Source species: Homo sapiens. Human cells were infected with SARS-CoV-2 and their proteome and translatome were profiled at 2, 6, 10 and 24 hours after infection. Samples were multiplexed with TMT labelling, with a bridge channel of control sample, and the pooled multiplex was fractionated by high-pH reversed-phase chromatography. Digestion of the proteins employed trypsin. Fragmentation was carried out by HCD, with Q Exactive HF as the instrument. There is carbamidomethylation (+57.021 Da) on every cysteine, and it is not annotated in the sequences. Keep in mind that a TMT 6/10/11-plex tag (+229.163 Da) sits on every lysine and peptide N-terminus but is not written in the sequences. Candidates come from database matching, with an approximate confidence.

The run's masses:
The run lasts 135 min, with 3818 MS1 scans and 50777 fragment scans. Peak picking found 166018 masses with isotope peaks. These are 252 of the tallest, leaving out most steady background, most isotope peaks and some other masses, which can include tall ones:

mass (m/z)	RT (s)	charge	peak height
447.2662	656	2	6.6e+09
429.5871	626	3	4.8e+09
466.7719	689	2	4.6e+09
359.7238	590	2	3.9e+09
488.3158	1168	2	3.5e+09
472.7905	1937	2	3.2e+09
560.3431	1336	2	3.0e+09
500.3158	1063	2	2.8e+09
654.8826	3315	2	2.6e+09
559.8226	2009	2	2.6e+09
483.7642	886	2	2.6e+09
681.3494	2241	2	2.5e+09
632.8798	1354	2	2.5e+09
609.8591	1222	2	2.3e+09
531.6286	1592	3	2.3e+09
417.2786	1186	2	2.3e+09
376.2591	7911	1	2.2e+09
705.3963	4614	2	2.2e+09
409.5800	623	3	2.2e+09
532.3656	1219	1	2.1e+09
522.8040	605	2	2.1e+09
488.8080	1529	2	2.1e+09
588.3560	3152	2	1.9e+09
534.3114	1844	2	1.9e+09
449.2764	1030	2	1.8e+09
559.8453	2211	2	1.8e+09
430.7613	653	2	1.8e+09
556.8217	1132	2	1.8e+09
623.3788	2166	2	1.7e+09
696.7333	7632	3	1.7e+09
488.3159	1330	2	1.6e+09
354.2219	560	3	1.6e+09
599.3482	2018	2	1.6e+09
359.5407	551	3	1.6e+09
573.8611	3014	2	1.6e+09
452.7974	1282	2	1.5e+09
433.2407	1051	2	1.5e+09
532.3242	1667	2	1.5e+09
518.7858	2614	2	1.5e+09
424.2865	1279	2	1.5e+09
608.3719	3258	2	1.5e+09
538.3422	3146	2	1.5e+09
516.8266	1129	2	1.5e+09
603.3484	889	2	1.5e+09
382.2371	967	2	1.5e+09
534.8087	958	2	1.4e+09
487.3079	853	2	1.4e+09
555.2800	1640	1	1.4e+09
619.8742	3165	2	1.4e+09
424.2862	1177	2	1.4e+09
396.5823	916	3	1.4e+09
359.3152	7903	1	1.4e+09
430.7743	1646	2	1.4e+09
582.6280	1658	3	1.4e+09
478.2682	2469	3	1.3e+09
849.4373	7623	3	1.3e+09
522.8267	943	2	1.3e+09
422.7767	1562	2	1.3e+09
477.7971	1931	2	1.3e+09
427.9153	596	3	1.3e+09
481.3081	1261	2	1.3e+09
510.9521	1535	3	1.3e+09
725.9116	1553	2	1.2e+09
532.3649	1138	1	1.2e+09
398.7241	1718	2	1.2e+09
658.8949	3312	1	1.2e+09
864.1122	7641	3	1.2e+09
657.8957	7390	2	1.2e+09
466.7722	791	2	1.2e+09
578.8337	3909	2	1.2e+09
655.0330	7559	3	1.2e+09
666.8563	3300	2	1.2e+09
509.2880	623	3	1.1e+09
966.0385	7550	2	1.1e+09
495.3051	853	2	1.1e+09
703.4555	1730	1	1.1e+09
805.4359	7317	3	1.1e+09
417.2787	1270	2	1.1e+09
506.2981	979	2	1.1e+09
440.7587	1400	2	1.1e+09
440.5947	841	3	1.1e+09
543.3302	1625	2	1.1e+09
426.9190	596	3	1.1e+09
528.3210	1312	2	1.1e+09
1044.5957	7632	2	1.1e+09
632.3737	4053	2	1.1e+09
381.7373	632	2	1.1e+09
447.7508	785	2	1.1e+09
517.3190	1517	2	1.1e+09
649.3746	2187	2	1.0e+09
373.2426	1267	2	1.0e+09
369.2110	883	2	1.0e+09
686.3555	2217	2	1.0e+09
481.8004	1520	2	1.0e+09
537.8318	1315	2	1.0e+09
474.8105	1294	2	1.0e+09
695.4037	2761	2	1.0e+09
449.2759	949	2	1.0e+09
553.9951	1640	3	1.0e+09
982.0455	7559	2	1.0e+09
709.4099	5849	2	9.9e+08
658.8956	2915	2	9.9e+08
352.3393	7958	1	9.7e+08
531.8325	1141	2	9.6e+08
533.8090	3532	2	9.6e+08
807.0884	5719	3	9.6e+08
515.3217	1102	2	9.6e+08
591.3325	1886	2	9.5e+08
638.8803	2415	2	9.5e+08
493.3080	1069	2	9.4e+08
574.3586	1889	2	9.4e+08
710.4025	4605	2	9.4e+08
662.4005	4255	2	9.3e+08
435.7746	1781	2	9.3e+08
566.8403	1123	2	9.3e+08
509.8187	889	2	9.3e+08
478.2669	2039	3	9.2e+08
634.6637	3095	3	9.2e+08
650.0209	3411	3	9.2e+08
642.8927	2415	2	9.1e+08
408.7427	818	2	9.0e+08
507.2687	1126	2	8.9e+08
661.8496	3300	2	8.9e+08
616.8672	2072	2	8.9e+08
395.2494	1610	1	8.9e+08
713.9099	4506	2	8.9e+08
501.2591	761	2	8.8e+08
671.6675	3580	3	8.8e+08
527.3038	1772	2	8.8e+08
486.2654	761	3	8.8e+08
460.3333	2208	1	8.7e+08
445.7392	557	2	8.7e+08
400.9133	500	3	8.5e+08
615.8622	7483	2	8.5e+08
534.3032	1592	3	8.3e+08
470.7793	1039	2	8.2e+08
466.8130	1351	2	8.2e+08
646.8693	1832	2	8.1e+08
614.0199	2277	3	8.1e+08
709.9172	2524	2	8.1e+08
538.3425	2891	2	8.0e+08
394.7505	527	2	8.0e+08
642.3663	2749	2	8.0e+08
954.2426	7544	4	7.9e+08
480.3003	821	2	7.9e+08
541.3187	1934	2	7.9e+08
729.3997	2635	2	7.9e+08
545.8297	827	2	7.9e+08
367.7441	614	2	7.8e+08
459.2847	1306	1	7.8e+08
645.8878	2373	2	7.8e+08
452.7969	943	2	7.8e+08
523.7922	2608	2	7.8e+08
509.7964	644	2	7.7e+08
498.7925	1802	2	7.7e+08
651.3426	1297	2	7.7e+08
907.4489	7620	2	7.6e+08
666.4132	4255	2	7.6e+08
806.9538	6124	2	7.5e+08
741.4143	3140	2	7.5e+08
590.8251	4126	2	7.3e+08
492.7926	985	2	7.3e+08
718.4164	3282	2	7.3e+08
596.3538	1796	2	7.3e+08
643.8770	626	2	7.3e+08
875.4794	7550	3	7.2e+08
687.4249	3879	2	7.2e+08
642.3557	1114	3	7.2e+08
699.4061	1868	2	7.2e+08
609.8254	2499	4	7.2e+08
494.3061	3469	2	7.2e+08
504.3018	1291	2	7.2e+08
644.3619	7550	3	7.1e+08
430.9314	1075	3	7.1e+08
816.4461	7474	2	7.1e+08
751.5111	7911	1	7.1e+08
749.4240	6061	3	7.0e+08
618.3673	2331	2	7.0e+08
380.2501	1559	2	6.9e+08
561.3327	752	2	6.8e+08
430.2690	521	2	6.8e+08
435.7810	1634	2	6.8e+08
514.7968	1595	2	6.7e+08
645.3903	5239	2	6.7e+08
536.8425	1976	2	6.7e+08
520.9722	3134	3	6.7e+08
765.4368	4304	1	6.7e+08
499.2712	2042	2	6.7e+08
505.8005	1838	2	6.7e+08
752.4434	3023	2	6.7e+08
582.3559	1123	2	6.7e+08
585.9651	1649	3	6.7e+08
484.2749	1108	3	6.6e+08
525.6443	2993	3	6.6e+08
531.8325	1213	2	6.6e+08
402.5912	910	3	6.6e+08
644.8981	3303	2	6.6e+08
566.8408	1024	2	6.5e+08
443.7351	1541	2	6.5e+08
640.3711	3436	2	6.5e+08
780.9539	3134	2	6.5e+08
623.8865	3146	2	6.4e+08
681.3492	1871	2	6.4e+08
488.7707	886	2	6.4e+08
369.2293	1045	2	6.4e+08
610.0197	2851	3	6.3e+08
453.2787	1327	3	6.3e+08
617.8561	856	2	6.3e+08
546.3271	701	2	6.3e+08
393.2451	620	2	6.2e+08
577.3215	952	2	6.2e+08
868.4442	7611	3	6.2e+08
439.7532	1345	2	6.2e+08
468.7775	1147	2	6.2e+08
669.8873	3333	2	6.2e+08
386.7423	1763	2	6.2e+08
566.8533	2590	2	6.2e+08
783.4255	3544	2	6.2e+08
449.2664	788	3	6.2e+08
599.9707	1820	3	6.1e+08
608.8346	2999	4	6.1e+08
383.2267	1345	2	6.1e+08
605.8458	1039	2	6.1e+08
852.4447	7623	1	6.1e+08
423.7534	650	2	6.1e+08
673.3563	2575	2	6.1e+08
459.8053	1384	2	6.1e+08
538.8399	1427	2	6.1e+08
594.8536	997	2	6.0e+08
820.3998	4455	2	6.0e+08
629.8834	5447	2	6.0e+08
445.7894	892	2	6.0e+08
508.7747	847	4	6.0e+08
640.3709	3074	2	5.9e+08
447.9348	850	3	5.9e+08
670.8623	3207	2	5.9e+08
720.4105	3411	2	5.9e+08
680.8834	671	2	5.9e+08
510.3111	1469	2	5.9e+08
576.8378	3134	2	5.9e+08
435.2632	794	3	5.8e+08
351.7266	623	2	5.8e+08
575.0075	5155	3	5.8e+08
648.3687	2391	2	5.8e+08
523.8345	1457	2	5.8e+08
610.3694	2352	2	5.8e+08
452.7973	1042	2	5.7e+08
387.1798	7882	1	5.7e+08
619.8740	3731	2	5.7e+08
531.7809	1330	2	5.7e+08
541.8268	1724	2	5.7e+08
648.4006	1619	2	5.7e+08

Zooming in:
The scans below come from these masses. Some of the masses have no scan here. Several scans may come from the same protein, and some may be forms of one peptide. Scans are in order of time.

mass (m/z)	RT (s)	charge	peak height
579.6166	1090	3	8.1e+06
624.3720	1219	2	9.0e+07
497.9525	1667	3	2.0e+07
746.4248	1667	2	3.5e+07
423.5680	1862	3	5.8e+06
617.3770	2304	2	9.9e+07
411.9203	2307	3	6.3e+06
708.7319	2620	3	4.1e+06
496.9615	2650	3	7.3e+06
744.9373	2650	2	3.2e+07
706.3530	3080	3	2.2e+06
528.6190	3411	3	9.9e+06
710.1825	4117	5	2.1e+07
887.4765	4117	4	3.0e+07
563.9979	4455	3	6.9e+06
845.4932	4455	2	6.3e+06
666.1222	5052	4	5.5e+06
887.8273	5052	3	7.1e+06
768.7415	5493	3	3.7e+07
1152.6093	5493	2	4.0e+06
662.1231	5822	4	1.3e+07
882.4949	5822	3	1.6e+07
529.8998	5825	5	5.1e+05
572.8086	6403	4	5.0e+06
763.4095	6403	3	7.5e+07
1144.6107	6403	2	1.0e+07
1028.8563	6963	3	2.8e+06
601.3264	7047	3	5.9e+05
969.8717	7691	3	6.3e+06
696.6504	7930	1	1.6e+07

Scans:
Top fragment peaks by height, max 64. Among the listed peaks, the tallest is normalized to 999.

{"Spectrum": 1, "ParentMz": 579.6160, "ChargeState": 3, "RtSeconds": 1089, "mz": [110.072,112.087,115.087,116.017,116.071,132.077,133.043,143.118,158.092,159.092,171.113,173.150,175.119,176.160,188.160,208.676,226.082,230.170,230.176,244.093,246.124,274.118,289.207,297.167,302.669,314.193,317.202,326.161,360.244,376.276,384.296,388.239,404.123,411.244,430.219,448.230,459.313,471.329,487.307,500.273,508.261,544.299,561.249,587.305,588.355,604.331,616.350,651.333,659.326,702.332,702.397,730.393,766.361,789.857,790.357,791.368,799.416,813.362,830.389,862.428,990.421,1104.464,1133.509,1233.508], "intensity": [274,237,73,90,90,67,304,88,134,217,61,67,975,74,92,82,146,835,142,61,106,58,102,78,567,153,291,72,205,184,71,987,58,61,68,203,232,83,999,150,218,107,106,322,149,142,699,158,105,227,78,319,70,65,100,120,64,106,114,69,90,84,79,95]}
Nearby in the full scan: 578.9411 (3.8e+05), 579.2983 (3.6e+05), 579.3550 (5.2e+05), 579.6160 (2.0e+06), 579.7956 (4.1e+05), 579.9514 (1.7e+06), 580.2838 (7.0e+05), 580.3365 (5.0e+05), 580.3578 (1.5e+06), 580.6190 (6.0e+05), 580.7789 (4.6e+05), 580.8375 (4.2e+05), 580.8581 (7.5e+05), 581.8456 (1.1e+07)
Ions assigned:
- 487.31: b3+
- 388.24: b2+
- 175.12: y1+
- 230.17: intact tag
- 616.35: b4+
- 302.67: y4++
- 587.31: y4-NH3+
- 730.39: b5+
- 133.04: imm C(cam)
- 317.20: b1+
- 112.09: imm R-NH3
- 459.31: a3+
- 702.33: y5-NH3+
- 159.09: imm W
- 360.24: a2+
- 314.19: y2-NH3+
- 500.27: y3-NH3+
- 588.36: a4+
- 226.08: internal-EN-H2O
- 604.33: y4+
- 158.09: y1-NH3+
- 830.39: y6-NH3+
- 246.12: internal-SW-CO
- 561.25: y8++
- 289.21: a1+
- 1233.51: y9-NH3+
- 990.42: y7-NH3+
- 143.12: internal-AV-CO
- 1104.46: y8-NH3+
- 1133.51: b8+
- 702.40: a5+
- 430.22: internal-SWR
- 244.09: internal-EN
- 171.11: internal-AV
- 404.12: internal-ENC
- 274.12: internal-SW
First choice: SAVENCQDSWRR
Probability: 0.99
Could also be: none found

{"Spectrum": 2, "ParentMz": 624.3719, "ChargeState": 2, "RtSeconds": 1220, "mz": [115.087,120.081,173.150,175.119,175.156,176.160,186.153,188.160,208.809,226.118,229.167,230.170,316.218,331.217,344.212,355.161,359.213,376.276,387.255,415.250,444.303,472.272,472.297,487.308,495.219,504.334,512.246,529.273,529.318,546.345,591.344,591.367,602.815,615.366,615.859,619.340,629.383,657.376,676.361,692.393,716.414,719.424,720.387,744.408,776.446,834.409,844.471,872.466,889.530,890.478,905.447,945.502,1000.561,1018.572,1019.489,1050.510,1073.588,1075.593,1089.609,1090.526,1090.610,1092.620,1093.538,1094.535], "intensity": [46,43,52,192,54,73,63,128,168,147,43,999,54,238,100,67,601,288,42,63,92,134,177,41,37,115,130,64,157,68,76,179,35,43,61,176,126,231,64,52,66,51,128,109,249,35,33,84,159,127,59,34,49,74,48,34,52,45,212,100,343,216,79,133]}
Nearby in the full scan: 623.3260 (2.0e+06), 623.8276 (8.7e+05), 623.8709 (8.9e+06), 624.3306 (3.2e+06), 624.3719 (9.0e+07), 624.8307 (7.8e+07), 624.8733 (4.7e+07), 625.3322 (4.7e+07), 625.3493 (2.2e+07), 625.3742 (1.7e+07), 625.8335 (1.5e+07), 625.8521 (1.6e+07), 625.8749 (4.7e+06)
Ions assigned:
- 230.17: intact tag
- 359.21: b1+
- 376.28: y1+
- 776.45: y5+
- 331.22: a1+
- 657.38: b4+
- 591.37: y3+
- 472.30: b2+
- 889.53: y6+
- 529.32: b3+
- 629.38: a4+
- 504.33: y2+
- 744.41: b5+
- 444.30: a2+
- 872.47: b6+
- 716.41: a5+
- 615.86: parent-NH3++
- 719.42: y4+
- 615.37: parent-H2O++
- 487.31: y2-NH3+
- 844.47: a6+
First choice: ELGQSQK
Probability: 0.99
Could also be: none found
Further peaks fit a co-eluting peptide: NAGFTPQER (2+, m/z 624.83): y1+ 175.12, b2+ 415.25, b3+ 472.27, y4+ 529.27, b4+ 619.34, b5+ 720.39, y7+ 834.41, y8+ 905.45, b7+ 945.50

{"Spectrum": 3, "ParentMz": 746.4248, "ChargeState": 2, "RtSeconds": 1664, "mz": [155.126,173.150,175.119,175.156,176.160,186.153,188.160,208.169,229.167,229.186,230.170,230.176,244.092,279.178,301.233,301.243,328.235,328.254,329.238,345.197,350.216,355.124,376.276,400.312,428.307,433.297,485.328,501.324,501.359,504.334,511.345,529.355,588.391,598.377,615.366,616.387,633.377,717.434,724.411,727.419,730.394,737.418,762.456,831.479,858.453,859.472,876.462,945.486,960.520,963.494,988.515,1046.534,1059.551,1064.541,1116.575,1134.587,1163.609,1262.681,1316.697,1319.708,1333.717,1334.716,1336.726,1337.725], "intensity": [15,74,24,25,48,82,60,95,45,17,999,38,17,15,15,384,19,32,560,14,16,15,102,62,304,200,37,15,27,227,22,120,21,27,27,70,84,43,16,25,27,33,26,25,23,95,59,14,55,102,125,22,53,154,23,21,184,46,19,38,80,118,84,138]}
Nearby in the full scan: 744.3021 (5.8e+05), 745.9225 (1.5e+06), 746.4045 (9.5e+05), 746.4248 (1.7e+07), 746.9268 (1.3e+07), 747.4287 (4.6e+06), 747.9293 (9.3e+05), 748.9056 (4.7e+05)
Ions assigned:
- 230.17: intact tag
- 329.24: b1+
- 301.24: a1+
- 428.31: b2+
- 504.33: y3+
- 433.30: y2+
- 1163.61: y9+
- 1064.54: y8+
- 988.52: b7+
- 529.36: b3+
- 376.28: y1+
- 963.49: y7+
- 859.47: b6+
- 633.38: y4+
- 616.39: b4+
- 400.31: a2+
- 876.46: y6+
- 960.52: a7+
- 1059.55: b8+
- 737.42: parent-H2O++
- 598.38: b4-H2O+
- 730.39: y5-NH3+
- 501.36: a3+
- 615.37: y4-H2O+
- 727.42: b5-H2O+
- 831.48: a6+
- 1116.58: b9+
- 858.45: y6-H2O+
- 1046.53: y8-H2O+
- 511.35: b3-H2O+
- 588.39: a4+
- 244.09: internal-EN
- 945.49: y7-H2O+
First choice: VVTSENEAGK
Probability: 0.99
Could also be: none found

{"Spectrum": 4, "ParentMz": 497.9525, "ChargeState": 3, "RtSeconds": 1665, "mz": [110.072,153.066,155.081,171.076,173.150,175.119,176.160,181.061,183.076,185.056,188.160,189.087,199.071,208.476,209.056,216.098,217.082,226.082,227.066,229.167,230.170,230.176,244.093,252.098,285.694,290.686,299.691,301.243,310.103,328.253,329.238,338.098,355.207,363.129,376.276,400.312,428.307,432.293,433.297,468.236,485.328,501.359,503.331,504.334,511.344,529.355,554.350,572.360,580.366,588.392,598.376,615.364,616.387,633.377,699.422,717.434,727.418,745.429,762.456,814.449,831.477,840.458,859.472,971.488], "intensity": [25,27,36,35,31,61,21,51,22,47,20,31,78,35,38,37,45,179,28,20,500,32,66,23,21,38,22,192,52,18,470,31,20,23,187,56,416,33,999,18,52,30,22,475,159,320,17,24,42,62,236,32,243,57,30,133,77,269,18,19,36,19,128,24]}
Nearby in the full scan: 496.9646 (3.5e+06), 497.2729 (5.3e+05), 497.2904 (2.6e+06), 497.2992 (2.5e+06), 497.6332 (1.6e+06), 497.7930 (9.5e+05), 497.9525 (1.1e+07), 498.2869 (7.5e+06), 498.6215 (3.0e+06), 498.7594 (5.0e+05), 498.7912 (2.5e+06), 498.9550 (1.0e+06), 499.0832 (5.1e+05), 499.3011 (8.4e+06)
Same neutral mass as scan 3, in a different charge state and at about the same time. The peaks in common include scan 3's b2+, b3+, b4+, b6+, y1+, y2+, y3+ and y4+.
Ions assigned:
- 433.30: y2+
- 230.17: intact tag
- 504.33: y3+
- 329.24: b1+
- 428.31: b2+
- 529.36: b3+
- 745.43: b5+
- 616.39: b4+
- 598.38: b4-H2O+
- 301.24: a1+
- 376.28: y1+
- 226.08: internal-EN-H2O
- 511.34: b3-H2O+
- 717.43: a5+
- 859.47: b6+
- 199.07: internal-SE-H2O
- 727.42: b5-H2O+
- 244.09: internal-EN
- 588.39: a4+
- 633.38: y4+
- 400.31: a2+
- 217.08: internal-SE
- 216.10: internal-EN-CO
- 831.48: a6+
- 171.08: internal-TS-H2O
- 615.36: y4-H2O+
- 189.09: internal-TS
- 501.36: a3+
- 971.49: b7-NH3+
First choice: VVTSENEAGK
Probability: 0.99
Could also be: none found

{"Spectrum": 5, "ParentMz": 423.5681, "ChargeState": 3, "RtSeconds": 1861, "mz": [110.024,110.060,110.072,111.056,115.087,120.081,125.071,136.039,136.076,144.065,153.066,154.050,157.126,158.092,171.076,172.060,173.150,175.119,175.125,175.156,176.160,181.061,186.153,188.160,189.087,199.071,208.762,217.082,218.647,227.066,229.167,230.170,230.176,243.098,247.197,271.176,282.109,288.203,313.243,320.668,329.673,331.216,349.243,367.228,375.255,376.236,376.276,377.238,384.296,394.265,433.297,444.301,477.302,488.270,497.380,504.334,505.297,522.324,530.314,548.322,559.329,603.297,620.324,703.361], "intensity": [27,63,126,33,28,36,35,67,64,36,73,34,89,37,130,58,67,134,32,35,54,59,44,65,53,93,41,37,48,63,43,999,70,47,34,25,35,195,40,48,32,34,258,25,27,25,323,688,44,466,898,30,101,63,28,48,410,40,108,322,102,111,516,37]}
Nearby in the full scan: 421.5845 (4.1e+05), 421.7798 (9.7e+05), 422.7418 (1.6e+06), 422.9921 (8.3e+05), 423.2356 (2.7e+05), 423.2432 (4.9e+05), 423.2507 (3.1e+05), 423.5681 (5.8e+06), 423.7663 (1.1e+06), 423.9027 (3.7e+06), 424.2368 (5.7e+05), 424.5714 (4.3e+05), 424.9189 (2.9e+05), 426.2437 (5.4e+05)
Ions assigned:
- 230.17: intact tag
- 433.30: y2+
- 377.24: b1+
- 620.32: b3+
- 505.30: b2+
- 376.28: y1+
- 548.32: y3+
- 349.24: a1+
- 603.30: b3-NH3+
- 530.31: y3-H2O+
- 477.30: a2+
- 199.07: internal-DT-H2O
- 488.27: b2-NH3+
- 189.09: internal-DT-CO
- 217.08: internal-DT
- 703.36: b4-H2O+
- 120.08: imm F
First choice: FQDTDGK
Probability: 0.99
Could also be: none found

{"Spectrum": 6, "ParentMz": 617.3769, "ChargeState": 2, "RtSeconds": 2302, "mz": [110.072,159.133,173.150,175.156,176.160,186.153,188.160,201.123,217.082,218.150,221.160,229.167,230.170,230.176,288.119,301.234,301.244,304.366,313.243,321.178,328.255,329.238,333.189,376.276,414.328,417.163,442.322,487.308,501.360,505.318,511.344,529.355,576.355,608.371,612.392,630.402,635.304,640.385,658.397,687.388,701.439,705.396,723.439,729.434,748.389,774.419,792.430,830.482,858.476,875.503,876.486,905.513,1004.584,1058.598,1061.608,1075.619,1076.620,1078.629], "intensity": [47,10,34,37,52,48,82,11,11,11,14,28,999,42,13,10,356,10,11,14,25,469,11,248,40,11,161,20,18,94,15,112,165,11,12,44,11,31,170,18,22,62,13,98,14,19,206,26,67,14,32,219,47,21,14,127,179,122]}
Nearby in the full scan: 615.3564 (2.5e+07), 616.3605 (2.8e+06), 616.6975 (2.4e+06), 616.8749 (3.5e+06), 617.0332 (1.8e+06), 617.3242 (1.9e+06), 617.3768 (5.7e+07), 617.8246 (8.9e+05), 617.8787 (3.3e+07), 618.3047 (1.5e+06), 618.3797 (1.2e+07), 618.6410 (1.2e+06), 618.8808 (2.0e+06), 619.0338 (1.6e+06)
Ions assigned:
- 230.17: intact tag
- 329.24: b1+
- 301.24: a1+
- 376.28: y1+
- 905.51: y6+
- 792.43: y5+
- 658.40: b4+
- 576.36: y3+
- 442.32: b2+
- 529.36: b3+
- 729.43: b5+
- 505.32: y2+
- 858.48: b6+
- 705.40: y4+
- 630.40: a4+
- 414.33: a2+
- 640.39: b4-H2O+
- 830.48: a6+
- 701.44: a5+
- 487.31: y2-H2O+
- 774.42: y5-H2O+
- 687.39: y4-H2O+
- 501.36: a3+
- 511.34: b3-H2O+
- 288.12: internal-SEA
- 417.16: internal-SEAE
- 217.08: internal-SE
- 608.37: parent-H2O++
- 201.12: internal-IS
First choice: VISEAEK
Probability: 0.99
Could also be: none found

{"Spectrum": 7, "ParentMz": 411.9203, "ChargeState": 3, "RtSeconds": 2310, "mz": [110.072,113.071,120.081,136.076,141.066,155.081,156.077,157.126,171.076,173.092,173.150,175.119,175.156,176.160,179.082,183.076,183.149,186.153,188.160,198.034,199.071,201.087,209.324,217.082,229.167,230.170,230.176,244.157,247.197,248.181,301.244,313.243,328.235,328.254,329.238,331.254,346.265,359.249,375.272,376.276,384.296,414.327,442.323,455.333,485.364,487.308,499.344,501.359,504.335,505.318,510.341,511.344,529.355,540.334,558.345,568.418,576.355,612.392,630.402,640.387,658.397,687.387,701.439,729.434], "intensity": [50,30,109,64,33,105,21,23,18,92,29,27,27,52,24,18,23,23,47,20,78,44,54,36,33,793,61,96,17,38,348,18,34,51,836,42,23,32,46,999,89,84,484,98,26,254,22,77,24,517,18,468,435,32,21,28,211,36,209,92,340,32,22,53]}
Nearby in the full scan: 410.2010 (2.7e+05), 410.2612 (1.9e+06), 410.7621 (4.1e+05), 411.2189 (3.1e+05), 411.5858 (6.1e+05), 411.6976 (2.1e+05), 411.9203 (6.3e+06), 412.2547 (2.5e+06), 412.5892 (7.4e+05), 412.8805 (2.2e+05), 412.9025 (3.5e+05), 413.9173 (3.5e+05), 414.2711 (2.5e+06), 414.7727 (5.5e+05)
Same neutral mass as scan 6, in a different charge state and at about the same time. Shared peaks include scan 6's b1+, b2+, b3+, b4+, b5+, y1+, y2+ and y3+.
Ions assigned:
- 376.28: y1+
- 329.24: b1+
- 230.17: intact tag
- 505.32: y2+
- 442.32: b2+
- 511.34: b3-H2O+
- 529.36: b3+
- 301.24: a1+
- 658.40: b4+
- 487.31: y2-H2O+
- 576.36: y3+
- 630.40: a4+
- 244.16: y2-H2O++
- 640.39: b4-H2O+
- 173.09: internal-EA-CO
- 414.33: a2+
- 199.07: internal-SE-H2O
- 501.36: a3+
- 729.43: b5+
- 201.09: internal-EA
- 217.08: internal-SE
- 359.25: y1-NH3+
- 687.39: y4-H2O+
- 701.44: a5+
- 558.35: y3-H2O+
- 183.08: internal-EA-H2O
First choice: VISEAEK
Probability: 0.99
Could also be: none found

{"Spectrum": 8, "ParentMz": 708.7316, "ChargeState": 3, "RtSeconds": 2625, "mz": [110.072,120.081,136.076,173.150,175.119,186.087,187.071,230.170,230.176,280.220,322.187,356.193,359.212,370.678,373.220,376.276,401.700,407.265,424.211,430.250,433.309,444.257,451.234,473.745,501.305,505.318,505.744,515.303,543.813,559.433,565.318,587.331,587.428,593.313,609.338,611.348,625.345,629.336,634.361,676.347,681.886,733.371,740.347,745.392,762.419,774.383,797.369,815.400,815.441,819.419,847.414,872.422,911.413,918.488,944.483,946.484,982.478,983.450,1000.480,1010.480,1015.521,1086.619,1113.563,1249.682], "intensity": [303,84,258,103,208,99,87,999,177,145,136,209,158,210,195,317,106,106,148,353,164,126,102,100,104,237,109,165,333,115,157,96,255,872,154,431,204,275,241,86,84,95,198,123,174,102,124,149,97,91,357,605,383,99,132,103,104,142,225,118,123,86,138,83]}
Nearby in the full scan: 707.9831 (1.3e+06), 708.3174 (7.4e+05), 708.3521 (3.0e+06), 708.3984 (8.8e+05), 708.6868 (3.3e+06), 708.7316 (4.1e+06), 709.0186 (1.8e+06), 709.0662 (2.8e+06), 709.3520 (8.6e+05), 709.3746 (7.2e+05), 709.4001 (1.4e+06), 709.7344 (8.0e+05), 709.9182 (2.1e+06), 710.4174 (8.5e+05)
Ions assigned:
- 230.17: intact tag
- 543.81: b6++
- 376.28: y1+
- 136.08: imm Y
- 587.43: b1+
- 634.36: y3+
- 505.32: y2+
- 625.35: b7++
- 762.42: y4+
- 515.30: b5++
- 745.39: y4-NH3+
- 559.43: a1+
- 407.27: b3++
- 1086.62: b6+
- 681.89: b8++
- 1249.68: b7+
First choice: KPESEGYLQEEK
Probability: 0.99
Could also be: none found
Further peaks fit a co-eluting peptide: EAYM[+15.9949]GNVLQGGEGQAPTR (3+, m/z 708.35): y1+ 175.12, y3+ 373.22, b2+ 430.25, y4+ 444.26, b3+ 593.31, y6+ 629.34, b4+ 740.35, b5+ 797.37, y8+ 815.40, y9+ 872.42, b6+ 911.41, y10+ 1000.48, b7+ 1010.48, y11+ 1113.56

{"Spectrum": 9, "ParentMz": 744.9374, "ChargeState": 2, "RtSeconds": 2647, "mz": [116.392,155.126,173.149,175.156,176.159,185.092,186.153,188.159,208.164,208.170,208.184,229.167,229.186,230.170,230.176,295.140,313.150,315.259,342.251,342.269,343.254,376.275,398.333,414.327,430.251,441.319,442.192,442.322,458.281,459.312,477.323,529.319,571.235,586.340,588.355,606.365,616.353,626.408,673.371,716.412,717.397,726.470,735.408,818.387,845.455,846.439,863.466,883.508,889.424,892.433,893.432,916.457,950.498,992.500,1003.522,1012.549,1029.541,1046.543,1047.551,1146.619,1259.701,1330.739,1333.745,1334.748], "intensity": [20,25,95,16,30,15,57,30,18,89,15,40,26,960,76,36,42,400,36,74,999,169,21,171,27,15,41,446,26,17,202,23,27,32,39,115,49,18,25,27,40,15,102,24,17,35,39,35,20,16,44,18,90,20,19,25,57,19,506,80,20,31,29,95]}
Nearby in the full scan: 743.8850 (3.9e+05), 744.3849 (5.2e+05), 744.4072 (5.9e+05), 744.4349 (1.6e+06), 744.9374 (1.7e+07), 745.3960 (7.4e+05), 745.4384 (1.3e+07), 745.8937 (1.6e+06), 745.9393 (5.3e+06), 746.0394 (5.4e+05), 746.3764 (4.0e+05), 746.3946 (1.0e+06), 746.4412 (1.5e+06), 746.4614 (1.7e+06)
Ions assigned:
- 343.25: b1+
- 230.17: intact tag
- 1047.55: y7+
- 442.32: b2+
- 315.26: a1+
- 477.32: y2+
- 414.33: a2+
- 376.28: y1+
- 606.37: y3+
- 735.41: y4+
- 950.50: y6+
- 1146.62: y8+
- 1029.54: y7-H2O+
- 313.15: internal-PSQ
- 442.19: internal-PSQE
- 717.40: y4-H2O+
- 588.36: y3-H2O+
- 863.47: y5+
- 295.14: internal-PSQ-H2O
- 883.51: b6+
- 846.44: y5-NH3+
- 571.24: internal-PSQEE
- 1012.55: b7+
- 626.41: b4+
- 845.46: y5-H2O+
- 459.31: y2-H2O+
- 185.09: internal-PS
First choice: LVPSQEETK
Probability: 0.99
Could also be: none found

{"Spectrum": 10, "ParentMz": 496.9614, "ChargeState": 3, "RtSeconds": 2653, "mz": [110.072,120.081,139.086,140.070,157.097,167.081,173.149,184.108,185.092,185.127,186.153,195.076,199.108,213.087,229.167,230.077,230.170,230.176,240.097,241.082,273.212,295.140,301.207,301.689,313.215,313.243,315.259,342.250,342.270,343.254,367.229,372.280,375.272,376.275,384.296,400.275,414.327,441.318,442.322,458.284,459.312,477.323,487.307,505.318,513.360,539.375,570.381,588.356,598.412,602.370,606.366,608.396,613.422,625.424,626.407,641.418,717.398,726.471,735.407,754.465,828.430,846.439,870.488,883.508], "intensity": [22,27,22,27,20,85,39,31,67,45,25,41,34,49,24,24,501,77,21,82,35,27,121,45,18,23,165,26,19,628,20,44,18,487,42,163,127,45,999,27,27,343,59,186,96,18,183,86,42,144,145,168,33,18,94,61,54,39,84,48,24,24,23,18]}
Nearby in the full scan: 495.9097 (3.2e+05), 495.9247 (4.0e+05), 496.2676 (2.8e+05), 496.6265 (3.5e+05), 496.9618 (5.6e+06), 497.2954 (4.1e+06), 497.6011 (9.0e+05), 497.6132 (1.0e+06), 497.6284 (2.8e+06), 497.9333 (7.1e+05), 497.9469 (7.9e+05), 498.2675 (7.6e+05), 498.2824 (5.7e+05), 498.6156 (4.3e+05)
Same neutral mass as scan 9, at another charge and at about the same time. Shared peaks include that scan's b1+, b2+, b4+, b6+, y1+, y2+, y3+ and y4+.
Ions assigned:
- 442.32: b2+
- 343.25: b1+
- 230.17: intact tag
- 376.28: y1+
- 477.32: y2+
- 608.40: b4-H2O+
- 315.26: a1+
- 606.37: y3+
- 414.33: a2+
- 626.41: b4+
- 588.36: y3-H2O+
- 167.08: internal-PS-H2O
- 735.41: y4+
- 185.09: internal-PS
- 717.40: y4-H2O+
- 754.47: b5+
- 598.41: a4+
- 726.47: a5+
- 459.31: y2-H2O+
- 846.44: y5-NH3+
- 157.10: internal-PS-CO
- 539.38: b3+
- 883.51: b6+
First choice: LVPSQEETK
Probability: 0.99
Could also be: none found

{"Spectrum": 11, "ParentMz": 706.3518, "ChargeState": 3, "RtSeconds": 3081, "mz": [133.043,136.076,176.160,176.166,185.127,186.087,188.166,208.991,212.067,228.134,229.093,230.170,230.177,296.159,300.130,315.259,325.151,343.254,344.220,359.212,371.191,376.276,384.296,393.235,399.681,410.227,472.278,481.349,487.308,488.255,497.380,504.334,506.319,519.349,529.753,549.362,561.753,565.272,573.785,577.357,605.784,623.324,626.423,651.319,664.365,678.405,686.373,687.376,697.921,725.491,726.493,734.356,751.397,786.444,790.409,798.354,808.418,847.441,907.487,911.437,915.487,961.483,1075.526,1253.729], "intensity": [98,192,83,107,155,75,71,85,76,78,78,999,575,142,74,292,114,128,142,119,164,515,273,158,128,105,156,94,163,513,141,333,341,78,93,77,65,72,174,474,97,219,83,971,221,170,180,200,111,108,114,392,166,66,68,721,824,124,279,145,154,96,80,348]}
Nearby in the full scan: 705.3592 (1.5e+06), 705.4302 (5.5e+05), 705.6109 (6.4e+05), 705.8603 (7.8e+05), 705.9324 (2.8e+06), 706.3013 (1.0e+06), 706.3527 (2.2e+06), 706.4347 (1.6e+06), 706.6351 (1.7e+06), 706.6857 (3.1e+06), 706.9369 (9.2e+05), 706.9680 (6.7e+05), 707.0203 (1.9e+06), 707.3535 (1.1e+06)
Ions assigned:
- 230.17: intact tag
- 651.32: b3+
- 808.42: y5+
- 798.35: b4+
- 376.28: y1+
- 488.26: b2+
- 734.36: b4-CH4SO+
- 504.33: y2+
- 907.49: y6+
- 664.37: y3+
- 623.32: a3+
- 136.08: imm Y
- 751.40: y4+
- 487.31: y2-NH3+
- 911.44: b5+
- 847.44: b5-CH4SO+
- 359.21: b1+
- 133.04: imm C(cam)
- 961.48: b6-CH4SO+
- 1075.53: b7-CH4SO+
- 229.09: internal-NN
- 228.13: internal-LN
- 186.09: internal-NA
- 300.13: internal-NNA
- 790.41: y5-H2O+
First choice: EEYM[+15.9949]LNNAVGSCQK
Probability: 0.99
Could also be: none found

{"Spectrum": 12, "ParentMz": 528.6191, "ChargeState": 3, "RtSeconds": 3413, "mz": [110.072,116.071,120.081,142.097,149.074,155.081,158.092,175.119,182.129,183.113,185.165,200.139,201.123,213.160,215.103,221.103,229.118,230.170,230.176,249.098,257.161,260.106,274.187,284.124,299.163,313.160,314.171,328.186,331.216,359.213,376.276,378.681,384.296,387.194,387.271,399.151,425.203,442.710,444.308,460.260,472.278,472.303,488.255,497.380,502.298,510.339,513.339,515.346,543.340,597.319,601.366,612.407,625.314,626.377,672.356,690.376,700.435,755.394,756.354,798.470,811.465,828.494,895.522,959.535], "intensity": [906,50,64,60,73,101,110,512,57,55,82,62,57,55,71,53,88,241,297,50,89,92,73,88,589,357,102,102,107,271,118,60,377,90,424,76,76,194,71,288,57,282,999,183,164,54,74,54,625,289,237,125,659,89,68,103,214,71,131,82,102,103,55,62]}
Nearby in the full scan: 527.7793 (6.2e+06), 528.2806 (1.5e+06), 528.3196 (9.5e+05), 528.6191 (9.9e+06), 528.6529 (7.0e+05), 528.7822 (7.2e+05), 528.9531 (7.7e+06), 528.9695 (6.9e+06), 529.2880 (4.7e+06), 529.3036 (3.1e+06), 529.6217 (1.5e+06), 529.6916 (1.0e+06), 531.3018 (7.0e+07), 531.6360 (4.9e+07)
Ions assigned:
- 488.26: b2+
- 110.07: imm H
- 625.31: b3+
- 175.12: y1+
- 387.27: y3+
- 313.16: b3++
- 597.32: a3+
- 460.26: a2+
- 359.21: b1+
- 230.17: intact tag
- 601.37: y5+
- 700.44: y6+
- 442.71: b5++
- 502.30: y4+
- 756.35: b4+
- 158.09: y1-NH3+
- 331.22: a1+
- 828.49: y7+
- 314.17: internal-VVD
- 328.19: internal-VDL
- 811.47: y7-NH3+
- 260.11: internal-MQ
- 257.16: y2-NH3+
- 229.12: internal-DL
- 185.17: internal-LV-CO
- 274.19: y2+
- 215.10: internal-VD
- 959.54: y8+
- 378.68: b4++
- 201.12: internal-DL-CO
- 213.16: internal-LV
First choice: EEHMQVVDLVR
Probability: 0.99
Could also be: none found

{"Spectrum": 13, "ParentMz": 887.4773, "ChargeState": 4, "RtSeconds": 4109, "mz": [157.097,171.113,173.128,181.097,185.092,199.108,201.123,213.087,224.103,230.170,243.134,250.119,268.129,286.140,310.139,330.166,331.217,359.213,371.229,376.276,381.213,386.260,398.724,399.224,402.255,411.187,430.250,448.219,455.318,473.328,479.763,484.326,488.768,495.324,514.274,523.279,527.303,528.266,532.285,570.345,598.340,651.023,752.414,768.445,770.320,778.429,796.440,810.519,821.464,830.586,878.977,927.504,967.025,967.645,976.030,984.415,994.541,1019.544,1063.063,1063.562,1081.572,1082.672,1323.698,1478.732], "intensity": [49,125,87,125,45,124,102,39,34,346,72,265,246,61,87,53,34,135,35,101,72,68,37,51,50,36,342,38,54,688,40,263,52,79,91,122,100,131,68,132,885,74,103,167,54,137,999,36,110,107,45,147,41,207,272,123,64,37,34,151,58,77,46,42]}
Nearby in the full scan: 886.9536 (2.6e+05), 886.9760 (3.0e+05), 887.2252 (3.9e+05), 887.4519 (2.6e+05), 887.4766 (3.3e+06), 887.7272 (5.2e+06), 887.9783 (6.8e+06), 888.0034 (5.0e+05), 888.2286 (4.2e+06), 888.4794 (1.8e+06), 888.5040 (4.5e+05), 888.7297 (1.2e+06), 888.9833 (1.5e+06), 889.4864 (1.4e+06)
Ions assigned:
- 796.44: b6+
- 598.34: b4+
- 473.33: y2+
- 230.17: intact tag
- 430.25: b2+
- 976.03: y13++
- 484.33: y4++
- 268.13: internal-PTS-H2O
- 967.65: y4+
- 768.45: a6+
- 1063.56: y26+++
- 927.50: y12++
- 778.43: b6-H2O+
- 359.21: b1+
- 570.35: a4+
- 528.27: internal-PTSLE
- 181.10: internal-PT-H2O
- 171.11: internal-PT-CO
- 199.11: internal-PT
- 821.46: y10++
- 830.59: y3+
- 201.12: internal-SL
- 376.28: y1+
- 527.30: b3+
- 310.14: internal-PPD
- 173.13: internal-SL-CO
- 495.32: internal-HK
- 1082.67: y5+
- 651.02: y13+++
- 243.13: internal-LE
- 994.54: b8+
- 286.14: internal-PTS
- 1081.57: b9+
- 455.32: y2-H2O+
- 330.17: internal-SLE
- 399.22: internal-PTSL
- 402.26: a2+
- 157.10: internal-SP-CO
- 1323.70: b11+
- 185.09: internal-SP
- 878.98: y11++
- 967.03: y13-H2O++
- 213.09: internal-PD
- 1019.54: y14++
- 411.19: internal-PPDT
- 331.22: a1+
- 1063.06: y15++
First choice: EAPAPTPTSLEVSSPPDTTEEVDHKPK
Probability: 0.99
Could also be: none found

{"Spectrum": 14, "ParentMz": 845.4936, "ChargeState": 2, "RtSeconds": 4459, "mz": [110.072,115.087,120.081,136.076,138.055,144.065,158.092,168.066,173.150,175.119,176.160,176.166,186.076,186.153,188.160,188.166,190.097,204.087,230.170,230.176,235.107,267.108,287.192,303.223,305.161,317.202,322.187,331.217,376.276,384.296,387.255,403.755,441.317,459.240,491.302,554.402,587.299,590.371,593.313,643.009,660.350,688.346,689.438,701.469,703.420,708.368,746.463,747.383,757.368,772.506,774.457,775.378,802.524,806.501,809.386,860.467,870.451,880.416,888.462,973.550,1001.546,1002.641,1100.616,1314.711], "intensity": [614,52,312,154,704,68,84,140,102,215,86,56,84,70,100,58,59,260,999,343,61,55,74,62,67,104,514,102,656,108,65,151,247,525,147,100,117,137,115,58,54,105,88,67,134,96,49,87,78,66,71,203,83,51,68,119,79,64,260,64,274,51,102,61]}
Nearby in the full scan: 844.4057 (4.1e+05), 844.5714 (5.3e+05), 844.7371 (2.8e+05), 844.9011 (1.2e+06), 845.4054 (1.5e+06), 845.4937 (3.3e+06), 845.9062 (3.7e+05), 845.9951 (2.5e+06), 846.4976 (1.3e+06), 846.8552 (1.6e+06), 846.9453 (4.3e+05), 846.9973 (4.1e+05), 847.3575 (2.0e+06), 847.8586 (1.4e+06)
Ions assigned:
- 230.17: intact tag
- 376.28: y1+
- 459.24: b3+
- 1001.55: b8+
- 888.46: b7+
- 775.38: b6+
- 491.30: y2+
- 590.37: y3+
- 860.47: a7+
- 587.30: b4+
- 688.35: b5+
- 1100.62: b9+
- 689.44: y4+
- 747.38: a6+
- 802.52: y5+
- 870.45: b7-H2O+
- 757.37: b6-H2O+
- 287.19: b1+
- 973.55: a8+
- 1314.71: b11+
- 660.35: a5+
- 1002.64: y7+
First choice: GGDQTSLLVVDK
Probability: 0.99
Could also be: none found

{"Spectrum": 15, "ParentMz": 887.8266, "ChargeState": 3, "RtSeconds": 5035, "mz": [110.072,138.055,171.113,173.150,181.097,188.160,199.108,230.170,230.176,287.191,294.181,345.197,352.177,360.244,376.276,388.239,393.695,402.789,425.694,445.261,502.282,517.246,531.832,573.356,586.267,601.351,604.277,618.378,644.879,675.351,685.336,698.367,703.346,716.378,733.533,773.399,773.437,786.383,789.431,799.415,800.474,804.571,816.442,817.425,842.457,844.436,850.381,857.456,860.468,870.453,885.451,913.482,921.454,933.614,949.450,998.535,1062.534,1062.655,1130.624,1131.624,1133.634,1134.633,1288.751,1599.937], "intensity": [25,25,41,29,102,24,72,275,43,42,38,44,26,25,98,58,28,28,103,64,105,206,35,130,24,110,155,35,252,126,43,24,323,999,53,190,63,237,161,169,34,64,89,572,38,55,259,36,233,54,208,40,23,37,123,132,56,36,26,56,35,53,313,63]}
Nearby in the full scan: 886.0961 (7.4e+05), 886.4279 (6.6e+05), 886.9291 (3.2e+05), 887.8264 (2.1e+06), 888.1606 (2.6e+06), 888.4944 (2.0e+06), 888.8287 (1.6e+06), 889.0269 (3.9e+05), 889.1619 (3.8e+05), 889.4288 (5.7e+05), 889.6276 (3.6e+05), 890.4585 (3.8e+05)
Ions assigned:
- 703.35: b5+
- 1288.75: y7+
- 230.17: intact tag
- 850.38: b6+
- 644.88: y7++
- 786.38: b6-CH4SO+
- 885.45: b7-CH4SO+
- 517.25: b3+
- 604.28: b4+
- 998.54: b8-CH4SO+
- 675.35: a5+
- 949.45: b7+
- 376.28: y1+
- 804.57: y3+
- 1599.94: y10+
- 1062.53: b8+
- 733.53: y2+
- 345.20: b1+
- 685.34: b5-H2O+
- 913.48: internal-PEEEAK
- 933.61: y4+
- 1062.66: y5+
- 531.83: y5++
- 800.47: y10++
- 402.79: y3++
- 1130.62: y16++
- 586.27: b4-H2O+
- 921.45: a7+
First choice: DGDSVM[+15.9949]VLPTIPEEEAKK
Probability: 0.99
Could also be: none found

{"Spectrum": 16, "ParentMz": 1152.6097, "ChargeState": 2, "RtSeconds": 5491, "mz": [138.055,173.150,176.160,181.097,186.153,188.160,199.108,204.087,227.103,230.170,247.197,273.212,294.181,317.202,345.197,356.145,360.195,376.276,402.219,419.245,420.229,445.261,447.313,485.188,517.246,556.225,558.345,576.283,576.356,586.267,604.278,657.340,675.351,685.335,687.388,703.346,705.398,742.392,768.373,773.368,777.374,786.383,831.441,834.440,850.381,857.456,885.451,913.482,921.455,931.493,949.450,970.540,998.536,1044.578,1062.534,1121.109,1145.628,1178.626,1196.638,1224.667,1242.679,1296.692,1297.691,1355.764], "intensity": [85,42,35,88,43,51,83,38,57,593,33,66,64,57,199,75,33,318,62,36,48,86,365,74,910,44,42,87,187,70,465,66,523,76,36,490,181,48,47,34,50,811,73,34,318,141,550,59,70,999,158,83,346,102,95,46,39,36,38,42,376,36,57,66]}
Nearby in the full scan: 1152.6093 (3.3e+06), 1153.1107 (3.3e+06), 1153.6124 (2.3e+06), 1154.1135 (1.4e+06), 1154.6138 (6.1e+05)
Against scan 15, the neutral mass is about 357.25 Da lighter. Shared peaks include scan 15's b1+, b3+, b4+, b5+, b6+, b7+, b8+ and y1+. Moved by the same mass: that scan's y3+ to 447.31 (y2+ here), y4+ to 576.36 (y3+ here), y5+ to 705.40 (y4+ here), y7+ to 931.49 (y6+ here), y10+ to 1242.68 (y9+ here).
Ions assigned:
- 931.49: y6+
- 517.25: b3+
- 786.38: b6-CH4SO+
- 230.17: intact tag
- 885.45: b7-CH4SO+
- 675.35: a5+
- 703.35: b5+
- 604.28: b4+
- 1242.68: y9+
- 447.31: y2+
- 998.54: b8-CH4SO+
- 376.28: y1+
- 850.38: b6+
- 345.20: b1+
- 576.36: y3+
- 705.40: y4+
- 949.45: b7+
- 1044.58: y7+
- 1062.53: b8+
- 181.10: internal-PT-H2O
- 576.28: a4+
- 199.11: internal-PT
- 685.34: b5-H2O+
- 356.15: internal-PEE
- 485.19: internal-PEEE
- 921.46: a7+
- 586.27: b4-H2O+
- 1355.76: y10+
- 402.22: b2+
- 913.48: y6-H2O+
- 317.20: a1+
- 227.10: internal-PE
- 556.23: internal-PEEEA
- 1224.67: y9-H2O+
- 558.35: y3-H2O+
- 1145.63: y8+
- 1196.64: b10-CH4SO+
- 687.39: y4-H2O+
- 834.44: y5+
- 360.20: internal-M[+15.9949]VL
First choice: DGDSVM[+15.9949]VLPTIPEEEAK
Probability: 0.99
Could also be: none found

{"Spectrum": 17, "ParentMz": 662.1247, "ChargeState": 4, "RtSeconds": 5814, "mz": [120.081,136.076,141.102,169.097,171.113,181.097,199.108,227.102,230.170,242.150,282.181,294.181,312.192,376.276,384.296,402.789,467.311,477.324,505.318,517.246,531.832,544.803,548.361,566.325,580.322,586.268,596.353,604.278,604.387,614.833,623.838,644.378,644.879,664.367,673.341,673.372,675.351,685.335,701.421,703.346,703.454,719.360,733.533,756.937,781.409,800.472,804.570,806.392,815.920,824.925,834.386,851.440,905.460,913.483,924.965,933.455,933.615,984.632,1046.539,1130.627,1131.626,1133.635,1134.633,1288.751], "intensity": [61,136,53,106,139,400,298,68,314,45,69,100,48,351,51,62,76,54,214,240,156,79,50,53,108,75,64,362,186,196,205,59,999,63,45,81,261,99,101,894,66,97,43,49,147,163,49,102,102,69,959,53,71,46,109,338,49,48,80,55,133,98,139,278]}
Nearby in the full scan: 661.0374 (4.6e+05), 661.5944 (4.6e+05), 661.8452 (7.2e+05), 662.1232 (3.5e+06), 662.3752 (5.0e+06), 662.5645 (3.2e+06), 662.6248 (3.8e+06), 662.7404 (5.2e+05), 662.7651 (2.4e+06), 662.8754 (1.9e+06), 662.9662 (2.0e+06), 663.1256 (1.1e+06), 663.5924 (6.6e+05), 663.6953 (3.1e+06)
Compared with scan 15, the neutral mass is about 15.99 Da lighter. Shared peaks include scan 15's y2+, y3+, y3++, y4+, y5++, y7+, y7++ and y10++. Moved by the same mass: scan 15's b6+ to 834.39, b7+ to 933.46, b8+ to 1046.54.
Ions assigned:
- 644.88: y7++
- 834.39: b6+
- 703.35: b5+
- 181.10: internal-PT-H2O
- 604.28: b4+
- 376.28: y1+
- 933.46: b7+
- 230.17: intact tag
- 199.11: internal-PT
- 1288.75: y7+
- 675.35: a5+
- 517.25: b3+
- 800.47: y10++
- 531.83: y5++
- 171.11: internal-PT-CO
- 806.39: a6+
- 701.42: y8++
- 294.18: internal-LPT-H2O
- 685.34: b5-H2O+
- 1046.54: b8+
- 467.31: y4++
- 586.27: b4-H2O+
- 905.46: a7+
- 227.10: internal-PE
- 596.35: y6++
- 402.79: y3++
- 804.57: y3+
- 933.62: y4+
- 312.19: internal-LPT
- 913.48: internal-PEEEAK
- 733.53: y2+
First choice: DGDSVMVLPTIPEEEAKK
Probability: 0.99
Could also be: none found

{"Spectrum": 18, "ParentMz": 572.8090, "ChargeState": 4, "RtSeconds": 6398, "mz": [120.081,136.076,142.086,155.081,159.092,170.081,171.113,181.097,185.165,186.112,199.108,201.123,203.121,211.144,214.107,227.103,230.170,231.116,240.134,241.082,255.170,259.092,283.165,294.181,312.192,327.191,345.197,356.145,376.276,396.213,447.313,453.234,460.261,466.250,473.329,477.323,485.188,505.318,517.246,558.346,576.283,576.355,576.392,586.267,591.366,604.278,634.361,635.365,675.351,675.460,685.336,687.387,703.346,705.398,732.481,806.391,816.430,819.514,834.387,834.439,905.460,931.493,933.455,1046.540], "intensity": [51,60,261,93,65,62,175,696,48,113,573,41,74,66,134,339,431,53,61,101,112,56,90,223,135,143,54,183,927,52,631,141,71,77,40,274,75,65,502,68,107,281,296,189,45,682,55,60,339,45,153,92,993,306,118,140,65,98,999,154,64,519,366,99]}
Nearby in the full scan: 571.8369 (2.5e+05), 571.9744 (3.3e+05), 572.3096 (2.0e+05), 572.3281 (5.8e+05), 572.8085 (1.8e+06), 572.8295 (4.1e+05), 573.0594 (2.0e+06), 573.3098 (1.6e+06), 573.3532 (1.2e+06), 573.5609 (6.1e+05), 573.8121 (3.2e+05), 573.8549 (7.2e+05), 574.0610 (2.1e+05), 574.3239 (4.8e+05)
Against scan 16, this peptide measures about 16.00 Da lighter. The peaks in common include that scan's b4+, b5+, y1+, y2+, y3+, y4+, y5+ and y6+. Moved by the same mass: scan 16's b6+ to 834.39, b7+ to 933.46, b8+ to 1046.54.
Ions assigned:
- 834.39: b6+
- 703.35: b5+
- 376.28: y1+
- 181.10: internal-PT-H2O
- 604.28: b4+
- 447.31: y2+
- 199.11: internal-PT
- 931.49: y6+
- 517.25: b3+
- 230.17: intact tag
- 933.46: b7+
- 675.35: a5+
- 227.10: internal-PE
- 705.40: y4+
- 576.36: y3+
- 294.18: internal-LPT-H2O
- 586.27: b4-H2O+
- 356.15: internal-PEE
- 171.11: internal-PT-CO
- 834.44: y5+
- 685.34: b5-H2O+
- 806.39: a6+
- 312.19: internal-LPT
- 576.28: a4+
- 241.08: internal-EE-H2O
- 1046.54: b8+
- 687.39: y4-H2O+
- 466.25: y6++
- 485.19: internal-PEEE
- 203.12: internal-VM-CO
- 558.35: y3-H2O+
- 211.14: internal-LP
- 816.43: y5-H2O+
- 905.46: a7+
- 259.09: internal-EE
- 345.20: b1+
- 231.12: internal-VM
First choice: DGDSVMVLPTIPEEEAK
Probability: 0.99
Could also be: none found

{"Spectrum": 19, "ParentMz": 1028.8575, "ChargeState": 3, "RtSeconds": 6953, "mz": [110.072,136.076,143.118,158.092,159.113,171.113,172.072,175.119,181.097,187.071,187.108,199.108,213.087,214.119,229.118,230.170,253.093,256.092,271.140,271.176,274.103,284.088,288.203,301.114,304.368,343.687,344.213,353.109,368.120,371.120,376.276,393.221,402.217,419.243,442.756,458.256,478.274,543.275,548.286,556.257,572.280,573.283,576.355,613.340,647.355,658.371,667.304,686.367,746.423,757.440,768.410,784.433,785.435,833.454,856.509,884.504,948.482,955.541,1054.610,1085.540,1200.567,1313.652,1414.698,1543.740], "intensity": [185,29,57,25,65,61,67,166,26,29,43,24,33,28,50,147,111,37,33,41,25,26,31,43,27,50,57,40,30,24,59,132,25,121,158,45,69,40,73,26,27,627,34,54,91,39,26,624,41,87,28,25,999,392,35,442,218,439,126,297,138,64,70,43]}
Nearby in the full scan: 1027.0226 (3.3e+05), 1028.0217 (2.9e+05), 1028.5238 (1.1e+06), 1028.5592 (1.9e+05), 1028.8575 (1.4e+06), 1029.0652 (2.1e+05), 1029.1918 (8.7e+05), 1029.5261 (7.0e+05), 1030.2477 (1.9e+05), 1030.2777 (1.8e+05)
Ions assigned:
- 785.44: b5+
- 573.28: b3+
- 686.37: b4+
- 884.50: b6+
- 955.54: b7+
- 833.45: y7+
- 1085.54: y9+
- 948.48: y8+
- 110.07: imm H
- 175.12: y1+
- 230.17: intact tag
- 1200.57: y10+
- 1054.61: b8+
- 419.24: y3+
- 253.09: internal-DH
- 647.36: y5+
- 757.44: a5+
- 548.29: y4+
- 1414.70: y12+
- 172.07: internal-NG
- 159.11: internal-SV-CO
- 1313.65: y11+
- 171.11: internal-VA
- 344.21: b1+
- 143.12: internal-VA-CO
- 229.12: internal-DL
- 458.26: b2+
- 1543.74: y13+
- 301.11: internal-NGE
- 187.11: internal-SV
- 271.18: y2-NH3+
- 746.42: y6+
- 543.28: y9++
- 658.37: a4+
- 256.09: internal-GES-H2O
- 856.51: a6+
- 271.14: internal-VNG
- 288.20: y2+
- 368.12: internal-DHD
- 187.07: internal-GE
- 214.12: internal-VN
- 768.41: b5-NH3+
- 556.26: b3-NH3+
- 402.22: y3-NH3+
- 158.09: y1-NH3+
- 274.10: internal-GES
First choice: NNDLVVAVNGESVETLDHDSVVEMIR as its M+1 isotope
Probability: 0.99
Could also be: none found

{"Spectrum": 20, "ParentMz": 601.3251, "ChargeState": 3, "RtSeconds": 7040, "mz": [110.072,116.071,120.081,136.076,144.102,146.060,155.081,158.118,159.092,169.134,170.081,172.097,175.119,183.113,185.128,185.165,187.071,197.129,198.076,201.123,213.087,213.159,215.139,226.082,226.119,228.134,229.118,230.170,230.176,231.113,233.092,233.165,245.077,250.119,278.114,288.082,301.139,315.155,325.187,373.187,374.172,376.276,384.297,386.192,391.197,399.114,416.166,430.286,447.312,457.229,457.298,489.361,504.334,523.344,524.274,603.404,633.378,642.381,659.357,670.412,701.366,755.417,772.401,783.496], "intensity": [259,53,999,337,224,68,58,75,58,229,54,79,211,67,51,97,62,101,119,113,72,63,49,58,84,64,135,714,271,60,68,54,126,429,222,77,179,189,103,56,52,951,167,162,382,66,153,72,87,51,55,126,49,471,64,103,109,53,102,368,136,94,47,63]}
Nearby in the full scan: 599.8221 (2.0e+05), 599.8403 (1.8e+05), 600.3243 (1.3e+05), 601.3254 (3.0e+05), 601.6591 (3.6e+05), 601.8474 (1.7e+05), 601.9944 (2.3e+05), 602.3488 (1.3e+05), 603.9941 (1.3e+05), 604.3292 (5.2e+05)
Ions assigned: nothing assigned
First choice: no reliable match

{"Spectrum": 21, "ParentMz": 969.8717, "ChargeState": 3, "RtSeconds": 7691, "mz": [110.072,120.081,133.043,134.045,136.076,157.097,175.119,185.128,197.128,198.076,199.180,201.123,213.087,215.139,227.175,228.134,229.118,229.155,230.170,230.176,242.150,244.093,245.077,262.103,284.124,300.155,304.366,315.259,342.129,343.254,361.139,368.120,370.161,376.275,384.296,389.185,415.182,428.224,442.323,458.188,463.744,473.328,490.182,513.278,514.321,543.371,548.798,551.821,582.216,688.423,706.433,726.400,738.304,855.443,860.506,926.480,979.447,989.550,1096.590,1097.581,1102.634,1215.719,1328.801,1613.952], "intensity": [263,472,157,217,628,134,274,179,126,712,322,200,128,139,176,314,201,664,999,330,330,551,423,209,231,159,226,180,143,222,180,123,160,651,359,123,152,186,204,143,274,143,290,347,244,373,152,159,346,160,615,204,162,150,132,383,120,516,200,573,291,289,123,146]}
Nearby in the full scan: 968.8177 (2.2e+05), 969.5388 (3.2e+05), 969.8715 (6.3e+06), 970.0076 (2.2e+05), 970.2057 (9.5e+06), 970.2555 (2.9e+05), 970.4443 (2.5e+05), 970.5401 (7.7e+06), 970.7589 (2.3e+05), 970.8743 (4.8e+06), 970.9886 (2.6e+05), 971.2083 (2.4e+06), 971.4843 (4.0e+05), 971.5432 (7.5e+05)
Ions assigned:
- 230.17: intact tag
- 136.08: imm Y
- 706.43: b4+
- 1097.58: b18++
- 244.09: y2-H2O+
- 989.55: b7+
- 245.08: y2-NH3+
- 543.37: b3+
- 1102.63: b8+
- 1215.72: b9+
- 110.07: imm H
- 284.12: internal-PGE
- 343.25: b1+
- 134.05: y1+
- 262.10: y2+
- 442.32: b2+
- 315.26: a1+
- 688.42: b4-H2O+
- 300.16: internal-GEL
- 860.51: b6+
- 368.12: internal-HDD
- 1328.80: b10+
First choice: IVTYPGELLLQGVHDDVDIILLQD
Probability: 0.99
Could also be: none found

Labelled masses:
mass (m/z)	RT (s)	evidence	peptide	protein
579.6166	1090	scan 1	SAVENCQDSWRR	PGD
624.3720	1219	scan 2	ELGQSQK	PDZK1
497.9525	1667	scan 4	VVTSENEAGK	NASP
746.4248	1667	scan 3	VVTSENEAGK	NASP
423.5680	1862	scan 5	FQDTDGK	PGD
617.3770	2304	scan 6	VISEAEK	HIBCH
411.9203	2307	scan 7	VISEAEK	HIBCH
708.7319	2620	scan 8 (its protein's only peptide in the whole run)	KPESEGYLQEEK	CEP55 (rests on one peptide)
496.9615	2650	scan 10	LVPSQEETK	NASP
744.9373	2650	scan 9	LVPSQEETK	NASP
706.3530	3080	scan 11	EEYM[+15.9949]LNNAVGSCQK	HIBCH
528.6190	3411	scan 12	EEHMQVVDLVR	PDZK1
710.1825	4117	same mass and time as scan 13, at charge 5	EAPAPTPTSLEVSSPPDTTEEVDHKPK	PDZK1
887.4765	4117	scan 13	EAPAPTPTSLEVSSPPDTTEEVDHKPK	PDZK1
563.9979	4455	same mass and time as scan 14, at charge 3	GGDQTSLLVVDK	PDZK1 (or a close relative)
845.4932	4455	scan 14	GGDQTSLLVVDK	PDZK1 (or a close relative)
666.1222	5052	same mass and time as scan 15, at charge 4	DGDSVM[+15.9949]VLPTIPEEEAKK	PRDX6
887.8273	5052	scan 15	DGDSVM[+15.9949]VLPTIPEEEAKK	PRDX6
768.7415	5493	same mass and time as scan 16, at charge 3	DGDSVM[+15.9949]VLPTIPEEEAK	PRDX6
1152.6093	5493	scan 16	DGDSVM[+15.9949]VLPTIPEEEAK	PRDX6
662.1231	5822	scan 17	DGDSVMVLPTIPEEEAKK	PRDX6
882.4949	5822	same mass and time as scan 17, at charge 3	DGDSVMVLPTIPEEEAKK	PRDX6
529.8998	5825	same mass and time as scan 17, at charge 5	DGDSVMVLPTIPEEEAKK	PRDX6
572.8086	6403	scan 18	DGDSVMVLPTIPEEEAK	PRDX6
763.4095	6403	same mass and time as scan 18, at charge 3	DGDSVMVLPTIPEEEAK	PRDX6
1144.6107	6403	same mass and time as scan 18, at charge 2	DGDSVMVLPTIPEEEAK	PRDX6
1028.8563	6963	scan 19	NNDLVVAVNGESVETLDHDSVVEMIR as its M+1 isotope	PDZK1 (or a close relative)
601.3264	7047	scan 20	unknown	-
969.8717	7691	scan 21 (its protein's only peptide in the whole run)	IVTYPGELLLQGVHDDVDIILLQD	ABRACL (rests on one peptide)
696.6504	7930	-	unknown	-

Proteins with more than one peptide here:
- Scans 1 and 5: 2 peptides of 6-phosphogluconate dehydrogenase, decarboxylating (PGD, P52209). These scans cover residues 242-248 and 397-408 of its 483 residues.
- Scans 2, 12, 13, 14 and 19: 5 peptides of Na(+)/H(+) exchange regulatory cofactor NHE-RF3 (PDZK1, Q5T2W1). These scans cover residues 66-76, 104-110, 284-309, 311-322 and 351-377 of its 519 residues. 2 of the peptides could also come from a close relative.
- Scans 3, 4, 9 and 10: 2 peptides of Nuclear autoantigenic sperm protein (NASP, P49321). These scans cover residues 318-327 and 418-426 of its 788 residues.
- Scans 6, 7 and 11: 2 peptides of 3-hydroxyisobutyryl-CoA hydrolase, mitochondrial (HIBCH, Q6NVY1). These scans cover residues 102-108 and 120-133 of its 386 residues.
- Scans 15, 16, 17 and 18: 2 peptides of Peroxiredoxin-6 (PRDX6, P30041). These scans cover residues 183-200 of its 224 residues.